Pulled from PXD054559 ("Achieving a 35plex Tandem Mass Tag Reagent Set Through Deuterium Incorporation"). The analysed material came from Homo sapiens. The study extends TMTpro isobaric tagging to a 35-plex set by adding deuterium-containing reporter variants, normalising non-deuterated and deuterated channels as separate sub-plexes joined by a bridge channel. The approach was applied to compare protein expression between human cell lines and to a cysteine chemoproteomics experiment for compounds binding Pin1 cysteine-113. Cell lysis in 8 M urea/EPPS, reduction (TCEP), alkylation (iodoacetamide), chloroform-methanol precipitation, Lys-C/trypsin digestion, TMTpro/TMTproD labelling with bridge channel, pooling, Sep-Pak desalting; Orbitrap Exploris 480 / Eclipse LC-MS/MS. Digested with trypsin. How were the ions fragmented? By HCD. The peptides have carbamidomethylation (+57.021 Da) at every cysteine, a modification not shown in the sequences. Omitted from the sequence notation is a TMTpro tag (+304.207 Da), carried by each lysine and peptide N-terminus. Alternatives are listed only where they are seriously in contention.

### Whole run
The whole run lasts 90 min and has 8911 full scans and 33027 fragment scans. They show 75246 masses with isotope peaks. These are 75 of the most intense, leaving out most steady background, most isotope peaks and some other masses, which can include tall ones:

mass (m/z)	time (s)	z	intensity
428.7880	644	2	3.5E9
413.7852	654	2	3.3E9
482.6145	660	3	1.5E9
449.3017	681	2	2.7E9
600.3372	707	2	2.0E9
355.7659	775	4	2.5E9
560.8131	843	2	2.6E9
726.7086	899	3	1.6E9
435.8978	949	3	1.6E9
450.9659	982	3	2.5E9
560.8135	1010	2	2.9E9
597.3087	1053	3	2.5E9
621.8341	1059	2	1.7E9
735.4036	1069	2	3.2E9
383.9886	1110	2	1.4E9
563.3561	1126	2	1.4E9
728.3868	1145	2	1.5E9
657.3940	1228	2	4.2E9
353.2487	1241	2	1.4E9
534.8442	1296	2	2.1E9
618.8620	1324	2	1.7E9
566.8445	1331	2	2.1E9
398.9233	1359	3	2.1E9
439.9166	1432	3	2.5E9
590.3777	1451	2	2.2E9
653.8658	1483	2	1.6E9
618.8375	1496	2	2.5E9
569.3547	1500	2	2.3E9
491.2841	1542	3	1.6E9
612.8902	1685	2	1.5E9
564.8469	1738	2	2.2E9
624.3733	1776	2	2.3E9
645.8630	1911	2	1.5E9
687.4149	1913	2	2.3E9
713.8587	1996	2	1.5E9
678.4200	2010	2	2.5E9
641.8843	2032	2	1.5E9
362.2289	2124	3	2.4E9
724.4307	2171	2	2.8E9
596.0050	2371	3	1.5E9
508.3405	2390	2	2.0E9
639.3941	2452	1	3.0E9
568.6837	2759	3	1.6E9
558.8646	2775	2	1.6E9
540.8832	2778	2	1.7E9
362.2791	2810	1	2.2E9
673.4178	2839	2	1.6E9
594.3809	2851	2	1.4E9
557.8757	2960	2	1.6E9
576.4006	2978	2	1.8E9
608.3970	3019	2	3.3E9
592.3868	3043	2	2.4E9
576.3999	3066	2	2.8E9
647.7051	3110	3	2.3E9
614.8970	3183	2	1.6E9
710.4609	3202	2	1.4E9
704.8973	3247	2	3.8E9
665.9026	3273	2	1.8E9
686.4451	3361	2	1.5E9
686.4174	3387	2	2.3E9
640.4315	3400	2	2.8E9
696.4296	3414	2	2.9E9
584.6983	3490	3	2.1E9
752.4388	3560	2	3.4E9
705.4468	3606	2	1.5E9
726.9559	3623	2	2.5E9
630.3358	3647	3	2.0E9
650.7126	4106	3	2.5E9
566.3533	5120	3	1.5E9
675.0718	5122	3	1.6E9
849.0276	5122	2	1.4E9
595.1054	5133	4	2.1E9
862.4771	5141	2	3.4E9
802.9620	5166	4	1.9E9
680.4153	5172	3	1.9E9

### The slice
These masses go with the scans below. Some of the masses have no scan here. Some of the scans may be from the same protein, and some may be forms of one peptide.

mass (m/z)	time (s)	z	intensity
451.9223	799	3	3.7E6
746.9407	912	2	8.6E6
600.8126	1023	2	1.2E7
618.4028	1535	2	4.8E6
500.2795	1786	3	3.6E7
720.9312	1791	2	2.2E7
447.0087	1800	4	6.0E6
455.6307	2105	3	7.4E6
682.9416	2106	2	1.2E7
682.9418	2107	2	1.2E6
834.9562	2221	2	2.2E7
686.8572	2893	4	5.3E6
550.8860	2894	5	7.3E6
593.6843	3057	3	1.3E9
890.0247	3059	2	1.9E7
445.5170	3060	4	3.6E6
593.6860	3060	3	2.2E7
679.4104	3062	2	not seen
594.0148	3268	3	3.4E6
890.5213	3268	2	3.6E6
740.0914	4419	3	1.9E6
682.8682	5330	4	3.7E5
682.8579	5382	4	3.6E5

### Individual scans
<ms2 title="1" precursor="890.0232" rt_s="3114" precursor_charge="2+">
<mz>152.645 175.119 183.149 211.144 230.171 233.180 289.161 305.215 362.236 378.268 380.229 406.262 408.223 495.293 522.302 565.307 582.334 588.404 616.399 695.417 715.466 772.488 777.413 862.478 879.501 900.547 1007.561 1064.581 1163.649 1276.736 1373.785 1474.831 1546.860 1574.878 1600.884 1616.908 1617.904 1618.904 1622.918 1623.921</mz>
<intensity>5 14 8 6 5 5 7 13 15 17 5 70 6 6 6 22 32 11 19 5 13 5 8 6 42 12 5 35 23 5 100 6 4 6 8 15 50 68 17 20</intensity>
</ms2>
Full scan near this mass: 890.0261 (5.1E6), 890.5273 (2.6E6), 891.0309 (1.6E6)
Rank 1: TPIVGQPSIPGGPVR
Confidence: secure
From: Alpha-2-HS-glycoprotein (AHSG, P12763, Bos taurus), a common contaminant
Peak annotations: 175.119 y(1), 183.149 internal PI-CO, 211.144 internal PI, 305.215 whole tag, 378.268 a(1), 406.262 b(1), 408.223 internal PGGPV, 495.293 internal PIVGQ, 565.307 y(6)-NH3, 582.334 y(6), 588.404 a(3), 616.399 b(3), 695.417 y(7), 715.466 b(4), 772.488 b(5), 862.478 y(9)-NH3, 879.501 y(9), 900.547 b(6), 1007.561 y(10), 1064.581 y(11), 1163.649 y(12), 1276.736 y(13), 1373.785 y(14)

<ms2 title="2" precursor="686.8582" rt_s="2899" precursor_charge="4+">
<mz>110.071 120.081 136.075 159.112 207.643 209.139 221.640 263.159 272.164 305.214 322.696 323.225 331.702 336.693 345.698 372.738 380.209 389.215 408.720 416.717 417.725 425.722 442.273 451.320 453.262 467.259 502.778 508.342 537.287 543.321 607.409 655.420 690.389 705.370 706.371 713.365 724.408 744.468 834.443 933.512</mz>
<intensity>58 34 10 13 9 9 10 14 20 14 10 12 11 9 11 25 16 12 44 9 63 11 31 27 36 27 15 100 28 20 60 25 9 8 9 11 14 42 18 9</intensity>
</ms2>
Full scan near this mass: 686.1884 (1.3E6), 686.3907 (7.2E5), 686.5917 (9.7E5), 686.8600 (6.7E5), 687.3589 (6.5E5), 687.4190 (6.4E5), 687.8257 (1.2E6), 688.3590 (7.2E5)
Rank 1: unknown

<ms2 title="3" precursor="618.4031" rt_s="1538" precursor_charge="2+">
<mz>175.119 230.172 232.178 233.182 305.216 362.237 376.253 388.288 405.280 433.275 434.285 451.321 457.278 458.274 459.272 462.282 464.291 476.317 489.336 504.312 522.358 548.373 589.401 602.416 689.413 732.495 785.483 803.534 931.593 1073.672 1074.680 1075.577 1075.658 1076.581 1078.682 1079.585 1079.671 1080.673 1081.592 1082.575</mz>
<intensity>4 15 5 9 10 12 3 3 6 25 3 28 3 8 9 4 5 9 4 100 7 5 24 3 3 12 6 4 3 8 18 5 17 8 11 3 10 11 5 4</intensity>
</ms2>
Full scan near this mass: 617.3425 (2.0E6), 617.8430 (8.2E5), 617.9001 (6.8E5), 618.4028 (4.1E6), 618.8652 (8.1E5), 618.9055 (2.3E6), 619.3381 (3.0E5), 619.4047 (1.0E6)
Rank 1: GAAIPAK
Confidence: probable
From: Nucleolin (NCL, P19338)
Peak annotations: 305.216 whole tag, 362.237 b(1), 405.280 a(2), 433.275 b(2), 451.321 y(1), 476.317 a(3), 504.312 b(3), 522.358 y(2), 732.495 y(4), 785.483 b(6), 803.534 y(5)

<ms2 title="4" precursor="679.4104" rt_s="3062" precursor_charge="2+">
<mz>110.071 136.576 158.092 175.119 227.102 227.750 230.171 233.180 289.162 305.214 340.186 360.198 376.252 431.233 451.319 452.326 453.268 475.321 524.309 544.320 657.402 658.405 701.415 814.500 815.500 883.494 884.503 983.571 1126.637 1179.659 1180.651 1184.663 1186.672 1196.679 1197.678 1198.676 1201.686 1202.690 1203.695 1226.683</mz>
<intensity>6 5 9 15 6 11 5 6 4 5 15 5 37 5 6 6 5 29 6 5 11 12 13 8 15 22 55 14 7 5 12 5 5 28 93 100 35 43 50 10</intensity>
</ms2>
Rank 1: AVPEILAAGGR
Confidence: secure
From: eIF-2-alpha kinase GCN2 (EIF2AK4, Q9P2K8)
Peak annotations: 158.092 y(1)-NH3, 175.119 y(1), 289.162 y(3), 305.214 whole tag, 340.186 internal PEI, 360.198 y(4), 376.252 b(1), 431.233 y(5), 453.268 internal PEIL, 475.321 b(2), 524.309 internal PEILA, 544.320 y(6), 657.402 y(7), 701.415 b(4), 814.500 b(5), 883.494 y(9)

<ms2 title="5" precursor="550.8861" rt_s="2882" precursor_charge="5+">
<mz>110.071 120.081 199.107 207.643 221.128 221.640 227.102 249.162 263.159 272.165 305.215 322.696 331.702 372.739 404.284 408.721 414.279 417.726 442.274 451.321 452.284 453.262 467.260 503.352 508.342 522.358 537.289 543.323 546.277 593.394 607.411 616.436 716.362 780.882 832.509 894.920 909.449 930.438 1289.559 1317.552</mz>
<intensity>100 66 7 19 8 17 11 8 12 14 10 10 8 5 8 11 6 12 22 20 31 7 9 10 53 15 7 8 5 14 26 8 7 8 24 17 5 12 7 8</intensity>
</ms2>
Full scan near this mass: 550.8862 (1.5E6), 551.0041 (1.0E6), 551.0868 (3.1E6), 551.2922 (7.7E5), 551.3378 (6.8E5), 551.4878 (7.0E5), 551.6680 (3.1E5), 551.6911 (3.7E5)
Rank 1: HTFSGVASVESSSGEAFHVGK and a sodium ion in place of a proton (+21.982 Da), position not fixed by the fragments
Confidence: probable
From: Alpha-2-HS-glycoprotein (AHSG, P12763, Bos taurus), a common contaminant
Peak annotations: 110.071 imm(H), 120.081 imm(F), 221.640 b(1)²⁺, 263.159 b(2)-H2O²⁺, 272.165 b(2)²⁺, 305.215 whole tag, 372.739 y(4)²⁺, 408.721 b(5)-H2O²⁺, 414.279 a(1), 417.726 b(5)²⁺, 442.274 b(1), 451.321 y(1), 467.260 b(6)²⁺, 508.342 y(2), 537.289 b(8)-H2O²⁺, 543.323 b(2), 607.411 y(3), 716.362 y(11)²⁺, 780.882 y(12)²⁺, 894.920 b(15)²⁺, 909.449 y(15)²⁺, 930.438 b(16)²⁺

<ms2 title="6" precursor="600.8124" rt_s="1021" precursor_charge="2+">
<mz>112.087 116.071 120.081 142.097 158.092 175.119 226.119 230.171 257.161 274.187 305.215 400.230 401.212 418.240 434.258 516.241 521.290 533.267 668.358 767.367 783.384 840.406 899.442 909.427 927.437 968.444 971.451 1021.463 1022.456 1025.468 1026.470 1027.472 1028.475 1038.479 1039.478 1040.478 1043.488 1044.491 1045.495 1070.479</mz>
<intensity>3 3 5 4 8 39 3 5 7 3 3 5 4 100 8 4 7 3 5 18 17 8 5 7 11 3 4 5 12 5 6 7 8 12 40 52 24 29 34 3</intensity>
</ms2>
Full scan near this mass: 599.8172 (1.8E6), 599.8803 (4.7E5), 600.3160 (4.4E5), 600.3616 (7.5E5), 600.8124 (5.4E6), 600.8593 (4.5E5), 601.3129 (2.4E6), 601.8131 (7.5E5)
Rank 1: ESFDGSVR
Confidence: secure
From: Nucleolin (NCL, P19338)
Peak annotations: 112.087 imm(R-NH3), 120.081 imm(F), 158.092 y(1)-NH3, 175.119 y(1), 257.161 y(2)-NH3, 274.187 y(2), 305.215 whole tag, 400.230 y(4)-H2O, 401.212 y(4)-NH3, 418.240 y(4), 434.258 b(1), 516.241 y(5)-NH3, 521.290 b(2), 533.267 y(5), 668.358 b(3), 767.367 y(7), 783.384 b(4), 840.406 b(5), 899.442 a(6), 909.427 b(6)-H2O, 927.437 b(6)

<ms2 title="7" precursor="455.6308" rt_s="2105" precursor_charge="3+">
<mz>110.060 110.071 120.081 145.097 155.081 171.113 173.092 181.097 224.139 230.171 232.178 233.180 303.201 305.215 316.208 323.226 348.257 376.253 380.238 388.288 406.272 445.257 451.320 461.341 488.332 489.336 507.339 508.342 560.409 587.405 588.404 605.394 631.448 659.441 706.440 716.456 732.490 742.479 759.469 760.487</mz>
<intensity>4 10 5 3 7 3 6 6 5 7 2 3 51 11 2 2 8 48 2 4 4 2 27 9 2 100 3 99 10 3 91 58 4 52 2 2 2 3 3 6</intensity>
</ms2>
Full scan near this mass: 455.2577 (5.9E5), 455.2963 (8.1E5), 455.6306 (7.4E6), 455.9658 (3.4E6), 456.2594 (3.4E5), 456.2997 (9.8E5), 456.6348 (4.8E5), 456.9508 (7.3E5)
Rank 1: ALVATPGK
Confidence: secure
From: Nucleolin (NCL, P19338)
Peak annotations: 145.097 internal AT-CO, 155.081 internal PG, 171.113 internal VA, 173.092 internal AT, 303.201 y(3)²⁺, 305.215 whole tag, 348.257 a(1), 376.253 b(1), 380.238 y(5)-H2O²⁺, 451.320 y(1), 461.341 a(2), 489.336 b(2), 508.342 y(2), 560.409 a(3), 588.404 b(3), 605.394 y(3), 631.448 a(4), 659.441 b(4), 706.440 y(4), 732.490 a(5), 742.479 b(5)-H2O, 759.469 y(5)-H2O, 760.487 b(5)

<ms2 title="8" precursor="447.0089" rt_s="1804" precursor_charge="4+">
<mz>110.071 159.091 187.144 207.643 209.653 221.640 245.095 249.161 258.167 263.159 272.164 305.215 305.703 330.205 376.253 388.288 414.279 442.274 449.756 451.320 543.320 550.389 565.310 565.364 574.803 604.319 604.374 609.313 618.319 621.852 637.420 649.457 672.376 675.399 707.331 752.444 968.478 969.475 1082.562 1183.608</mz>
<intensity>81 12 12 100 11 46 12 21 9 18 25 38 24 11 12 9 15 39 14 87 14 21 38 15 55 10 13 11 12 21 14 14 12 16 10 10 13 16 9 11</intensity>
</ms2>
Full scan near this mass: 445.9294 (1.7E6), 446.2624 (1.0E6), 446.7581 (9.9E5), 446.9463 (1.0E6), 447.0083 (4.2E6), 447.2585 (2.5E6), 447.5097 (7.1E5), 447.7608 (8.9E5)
Rank 1: HTLNQIDSVK with a sodium ion in place of a proton (+21.982 Da); the site is not settled
Confidence: probable
From: Alpha-2-HS-glycoprotein (AHSG, P12763, Bos taurus), a common contaminant
Peak annotations: 110.071 imm(H), 221.640 b(1)²⁺, 263.159 b(2)-H2O²⁺, 272.164 b(2)²⁺, 305.215 whole tag, 414.279 a(1), 442.274 b(1), 449.756 b(5)²⁺, 451.320 y(1), 543.320 b(2), 550.389 y(2), 565.310 y(7)²⁺, 574.803 b(7)²⁺, 609.313 b(8)-H2O²⁺, 618.319 b(8)²⁺, 621.852 y(8)²⁺, 637.420 y(3), 672.376 y(9)²⁺

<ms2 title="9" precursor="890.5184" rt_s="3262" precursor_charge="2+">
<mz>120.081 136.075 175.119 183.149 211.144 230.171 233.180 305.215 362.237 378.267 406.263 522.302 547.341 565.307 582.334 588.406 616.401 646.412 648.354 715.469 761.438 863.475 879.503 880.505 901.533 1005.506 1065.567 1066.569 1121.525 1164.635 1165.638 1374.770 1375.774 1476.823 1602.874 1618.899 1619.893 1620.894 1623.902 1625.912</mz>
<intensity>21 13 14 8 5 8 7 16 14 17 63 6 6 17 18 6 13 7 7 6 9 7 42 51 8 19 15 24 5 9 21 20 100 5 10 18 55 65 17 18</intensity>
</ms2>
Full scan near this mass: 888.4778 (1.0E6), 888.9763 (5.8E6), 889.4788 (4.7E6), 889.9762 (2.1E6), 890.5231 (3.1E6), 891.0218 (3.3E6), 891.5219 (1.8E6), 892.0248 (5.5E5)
Against scan 1, the neutral mass is about 0.99 Da heavier. Shared peaks include scan 1's b(1), b(3), b(4), y(1), y(6) and y(9). Moved by the same mass: scan 1's b(6) to 901.533, y(11) to 1065.567, y(12) to 1164.635, y(14) to 1374.770.
Rank 1: TPIVGQ(+0.98)PSIPGGPVR
Confidence: probable
From: Alpha-2-HS-glycoprotein (AHSG, P12763, Bos taurus), a common contaminant
Peak annotations: 175.119 y(1), 305.215 whole tag, 378.267 a(1), 406.263 b(1), 565.307 y(6)-NH3, 582.334 y(6), 588.406 a(3), 616.401 b(3), 715.469 b(4), 879.503 y(9), 901.533 b(6), 1065.567 y(11), 1164.635 y(12), 1374.770 y(14)

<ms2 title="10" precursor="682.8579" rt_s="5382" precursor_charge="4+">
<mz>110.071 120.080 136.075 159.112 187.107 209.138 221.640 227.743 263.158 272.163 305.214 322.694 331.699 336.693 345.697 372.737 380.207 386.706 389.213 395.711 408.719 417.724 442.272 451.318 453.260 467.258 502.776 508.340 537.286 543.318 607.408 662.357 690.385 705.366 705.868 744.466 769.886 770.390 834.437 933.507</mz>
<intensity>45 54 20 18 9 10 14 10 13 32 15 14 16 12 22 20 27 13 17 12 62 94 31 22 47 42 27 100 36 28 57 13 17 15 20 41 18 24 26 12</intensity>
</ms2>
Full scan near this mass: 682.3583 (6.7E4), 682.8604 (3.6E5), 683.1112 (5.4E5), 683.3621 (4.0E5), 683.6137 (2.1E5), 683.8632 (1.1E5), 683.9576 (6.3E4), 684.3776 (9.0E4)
Relative to scan 5, the neutral mass is about 21.99 Da lighter. The peaks in common include that scan's b(2), b(2)²⁺, b(5)²⁺, b(6)²⁺, y(1), y(2), y(3) and y(4)²⁺. Moved by the same mass, divided by the ion's charge: that scan's y(11)²⁺ to 705.366, y(12)²⁺ to 769.886.
Rank 1: HTFSGVASVESSSGEAFHVGK
Confidence: secure
From: Alpha-2-HS-glycoprotein (AHSG, P12763, Bos taurus), a common contaminant
Peak annotations: 110.071 imm(H), 120.080 imm(F), 159.112 internal SV-CO, 187.107 internal SV, 221.640 b(1)²⁺, 263.158 b(2)-H2O²⁺, 272.163 b(2)²⁺, 305.214 whole tag, 336.693 b(3)-H2O²⁺, 345.697 b(3)²⁺, 372.737 y(4)²⁺, 380.207 b(4)-H2O²⁺, 389.213 b(4)²⁺, 408.719 b(5)-H2O²⁺, 417.724 b(5)²⁺, 442.272 b(1), 451.318 y(1), 467.258 b(6)²⁺, 502.776 b(7)²⁺, 508.340 y(2), 537.286 b(8)-H2O²⁺, 543.318 b(2), 607.408 y(3), 690.385 b(3), 705.366 y(11)²⁺, 705.868 y(11)²⁺ 13C, 744.466 y(4), 769.886 y(12)²⁺, 770.390 y(12)²⁺ 13C, 834.437 b(5), 933.507 b(6)

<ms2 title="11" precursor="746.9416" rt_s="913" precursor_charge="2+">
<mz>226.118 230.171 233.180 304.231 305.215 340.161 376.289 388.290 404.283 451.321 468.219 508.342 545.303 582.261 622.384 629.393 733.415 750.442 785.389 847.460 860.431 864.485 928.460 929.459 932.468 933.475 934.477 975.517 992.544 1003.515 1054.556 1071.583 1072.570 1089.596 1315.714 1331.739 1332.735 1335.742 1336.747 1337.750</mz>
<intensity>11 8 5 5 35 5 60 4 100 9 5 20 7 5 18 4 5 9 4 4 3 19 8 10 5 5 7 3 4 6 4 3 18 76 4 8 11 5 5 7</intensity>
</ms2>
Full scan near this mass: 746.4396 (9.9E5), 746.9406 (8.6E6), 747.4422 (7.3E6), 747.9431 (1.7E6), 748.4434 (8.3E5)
Rank 1: VPQNQNGK
Confidence: secure
From: Nucleolin (NCL, P19338)
Peak annotations: 226.118 internal PQ, 305.215 whole tag, 340.161 internal PQN, 376.289 a(1), 404.283 b(1), 451.321 y(1), 468.219 internal PQNQ, 508.342 y(2), 545.303 y(7)²⁺, 582.261 internal PQNQN, 622.384 y(3), 629.393 b(3), 733.415 y(4)-NH3, 750.442 y(4), 847.460 y(5)-NH3, 864.485 y(5), 975.517 y(6)-NH3, 992.544 y(6), 1072.570 y(7)-NH3, 1089.596 y(7)

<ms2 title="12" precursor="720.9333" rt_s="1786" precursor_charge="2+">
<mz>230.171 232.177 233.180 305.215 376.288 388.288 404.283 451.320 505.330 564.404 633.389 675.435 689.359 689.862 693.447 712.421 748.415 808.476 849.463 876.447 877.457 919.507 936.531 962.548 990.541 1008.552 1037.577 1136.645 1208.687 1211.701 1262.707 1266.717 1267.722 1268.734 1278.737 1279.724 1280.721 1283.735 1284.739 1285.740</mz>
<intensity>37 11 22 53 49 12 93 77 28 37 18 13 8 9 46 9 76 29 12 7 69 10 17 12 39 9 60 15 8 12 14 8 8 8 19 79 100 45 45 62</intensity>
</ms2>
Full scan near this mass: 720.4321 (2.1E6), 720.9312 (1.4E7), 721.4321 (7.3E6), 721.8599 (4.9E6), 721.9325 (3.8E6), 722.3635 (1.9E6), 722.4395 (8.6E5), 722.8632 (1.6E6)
Rank 1: VTQDELK
Confidence: secure
From: Nucleolin (NCL, P19338)
Peak annotations: 305.215 whole tag, 376.288 a(1), 404.283 b(1), 451.320 y(1), 505.330 b(2), 564.404 y(2), 633.389 b(3), 675.435 y(3)-H2O, 693.447 y(3), 712.421 precursor-NH3²⁺, 748.415 b(4), 808.476 y(4), 849.463 a(5), 877.457 b(5), 919.507 y(5)-NH3, 936.531 y(5), 962.548 a(6), 990.541 b(6), 1037.577 y(6)

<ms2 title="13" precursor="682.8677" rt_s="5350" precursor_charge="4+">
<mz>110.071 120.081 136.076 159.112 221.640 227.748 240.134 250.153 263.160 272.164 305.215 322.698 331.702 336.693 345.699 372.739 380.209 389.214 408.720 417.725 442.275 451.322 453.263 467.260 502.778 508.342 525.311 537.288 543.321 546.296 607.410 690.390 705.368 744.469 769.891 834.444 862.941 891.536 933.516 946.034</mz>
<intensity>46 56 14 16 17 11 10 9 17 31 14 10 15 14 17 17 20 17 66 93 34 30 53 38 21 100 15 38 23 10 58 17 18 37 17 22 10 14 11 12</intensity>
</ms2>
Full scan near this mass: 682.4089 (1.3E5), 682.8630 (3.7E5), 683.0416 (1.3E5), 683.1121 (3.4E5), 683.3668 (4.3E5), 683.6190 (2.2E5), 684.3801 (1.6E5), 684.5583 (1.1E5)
The same precursor as scan 10. Shared peaks include that scan's b(7)²⁺, y(1), y(2), y(3), y(4), y(4)²⁺, y(11)²⁺ and y(12)²⁺.
Rank 1: HTFSGVASVESSSGEAFHVGK
Confidence: probable
From: Alpha-2-HS-glycoprotein (AHSG, P12763, Bos taurus), a common contaminant
Peak annotations: 110.071 imm(H), 120.081 imm(F), 221.640 b(1)²⁺, 263.160 b(2)-H2O²⁺, 272.164 b(2)²⁺, 305.215 whole tag, 336.693 b(3)-H2O²⁺, 345.699 b(3)²⁺, 372.739 y(4)²⁺, 380.209 b(4)-H2O²⁺, 389.214 b(4)²⁺, 408.720 b(5)-H2O²⁺, 417.725 b(5)²⁺, 442.275 b(1), 451.322 y(1), 467.260 b(6)²⁺, 502.778 b(7)²⁺, 508.342 y(2), 525.311 b(2)-H2O, 537.288 b(8)-H2O²⁺, 543.321 b(2), 546.296 b(8)²⁺, 607.410 y(3), 690.390 b(3), 705.368 y(11)²⁺, 744.469 y(4), 769.891 y(12)²⁺, 834.444 b(5), 862.941 y(14)²⁺, 891.536 y(5), 933.516 b(6)

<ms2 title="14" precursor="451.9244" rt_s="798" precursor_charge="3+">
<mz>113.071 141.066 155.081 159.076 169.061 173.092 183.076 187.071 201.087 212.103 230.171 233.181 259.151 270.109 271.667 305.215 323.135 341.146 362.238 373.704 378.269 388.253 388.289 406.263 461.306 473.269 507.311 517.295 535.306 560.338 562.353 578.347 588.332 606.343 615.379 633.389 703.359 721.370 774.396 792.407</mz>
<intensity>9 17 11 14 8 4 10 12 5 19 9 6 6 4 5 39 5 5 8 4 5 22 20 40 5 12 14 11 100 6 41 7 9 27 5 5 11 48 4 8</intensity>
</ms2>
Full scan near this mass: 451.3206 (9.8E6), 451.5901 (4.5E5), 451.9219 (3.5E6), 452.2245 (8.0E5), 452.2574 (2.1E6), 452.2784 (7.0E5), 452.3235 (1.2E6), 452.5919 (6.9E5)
Rank 1: TEADAE(-18.01)K
Confidence: probable
From: Nucleolin (NCL, P19338)
Peak annotations: 155.081 internal AE(-18.01)-CO, 159.076 internal AD-CO, 173.092 internal EA-CO, 183.076 internal AE(-18.01), 187.071 internal AD, 201.087 internal EA, 305.215 whole tag, 378.269 a(1), 406.263 b(1), 507.311 a(2), 517.295 b(2)-H2O, 535.306 b(2), 562.353 y(2), 578.347 a(3), 588.332 b(3)-H2O, 606.343 b(3), 615.379 y(3)-H2O, 633.389 y(3), 703.359 b(4)-H2O, 721.370 b(4), 774.396 b(5)-H2O, 792.407 b(5)

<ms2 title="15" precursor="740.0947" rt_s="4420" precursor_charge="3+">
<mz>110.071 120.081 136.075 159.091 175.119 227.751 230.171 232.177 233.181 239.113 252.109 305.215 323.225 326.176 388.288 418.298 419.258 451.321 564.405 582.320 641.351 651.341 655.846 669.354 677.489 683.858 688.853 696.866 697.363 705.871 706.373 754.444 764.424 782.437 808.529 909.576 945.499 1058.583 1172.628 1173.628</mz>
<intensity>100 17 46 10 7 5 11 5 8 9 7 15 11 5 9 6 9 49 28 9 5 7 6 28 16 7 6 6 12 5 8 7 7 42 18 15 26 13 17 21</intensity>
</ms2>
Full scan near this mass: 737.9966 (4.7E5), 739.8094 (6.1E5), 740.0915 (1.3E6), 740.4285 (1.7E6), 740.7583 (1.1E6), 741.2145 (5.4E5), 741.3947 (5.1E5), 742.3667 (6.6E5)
Rank 1: NYSIYLNHTMLLK
Confidence: probable
From: eIF-2-alpha kinase GCN2 (EIF2AK4, Q9P2K8)
Peak annotations: 110.071 imm(H), 136.075 imm(Y), 239.113 internal HT, 252.109 internal NH, 305.215 whole tag, 419.258 b(1), 451.321 y(1), 564.405 y(2), 582.320 b(2), 651.341 b(3)-H2O, 669.354 b(3), 677.489 y(3), 696.866 b(9)-H2O²⁺, 697.363 b(9)-NH3²⁺, 705.871 b(9)²⁺, 706.373 b(9)²⁺ 13C, 754.444 a(4), 764.424 b(4)-H2O, 782.437 b(4), 808.529 y(4), 909.576 y(5), 945.499 b(5), 1058.583 b(6), 1172.628 b(7), 1173.628 b(7) 13C

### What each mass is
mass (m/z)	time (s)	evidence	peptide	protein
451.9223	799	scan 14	TEADAE(-18.01)K	NCL
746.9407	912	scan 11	VPQNQNGK	NCL
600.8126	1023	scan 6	ESFDGSVR	NCL
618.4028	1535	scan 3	GAAIPAK	NCL
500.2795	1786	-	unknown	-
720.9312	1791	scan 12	VTQDELK	NCL
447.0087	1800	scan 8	HTLNQIDSVK and a sodium ion in place of a proton (+21.982 Da), position not fixed by the fragments	AHSG of Bos taurus, a contaminant
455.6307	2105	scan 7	ALVATPGK	NCL
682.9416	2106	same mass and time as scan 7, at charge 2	ALVATPGK	NCL
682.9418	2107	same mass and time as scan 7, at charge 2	ALVATPGK	NCL
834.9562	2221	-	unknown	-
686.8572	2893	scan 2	unknown	-
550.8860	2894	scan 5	HTFSGVASVESSSGEAFHVGK with a sodium ion in place of a proton (+21.982 Da) (unlocalised)	AHSG of Bos taurus, a contaminant
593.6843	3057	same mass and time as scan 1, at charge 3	TPIVGQPSIPGGPVR	AHSG of Bos taurus, a contaminant
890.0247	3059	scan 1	TPIVGQPSIPGGPVR	AHSG of Bos taurus, a contaminant
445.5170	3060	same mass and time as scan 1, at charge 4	TPIVGQPSIPGGPVR	AHSG of Bos taurus, a contaminant
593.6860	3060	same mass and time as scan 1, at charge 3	TPIVGQPSIPGGPVR	AHSG of Bos taurus, a contaminant
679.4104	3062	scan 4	AVPEILAAGGR	EIF2AK4
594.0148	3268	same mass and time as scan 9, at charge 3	TPIVGQ(+0.98)PSIPGGPVR	AHSG of Bos taurus, a contaminant
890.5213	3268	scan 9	TPIVGQ(+0.98)PSIPGGPVR	AHSG of Bos taurus, a contaminant
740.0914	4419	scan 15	NYSIYLNHTMLLK	EIF2AK4
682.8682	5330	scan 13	HTFSGVASVESSSGEAFHVGK	AHSG of Bos taurus, a contaminant
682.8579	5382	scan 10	HTFSGVASVESSSGEAFHVGK	AHSG of Bos taurus, a contaminant

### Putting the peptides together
- Scans 1, 5, 8, 9, 10 and 13: 3 peptides of Alpha-2-HS-glycoprotein (AHSG, P12763, Bos taurus), a common contaminant. These scans cover residues 58-67 and 313-348 of its 359 residues.
- Scans 3, 6, 7, 11, 12 and 14: 6 peptides of Nucleolin (NCL, P19338). These scans cover residues 117-124, 126-132, 404-410, 438-444, 514-521 and 590-597 of its 710 residues.
- Scans 4 and 15: 2 peptides of eIF-2-alpha kinase GCN2 (EIF2AK4, Q9P2K8). These scans cover residues 1195-1207 and 1341-1351 of its 1649 residues.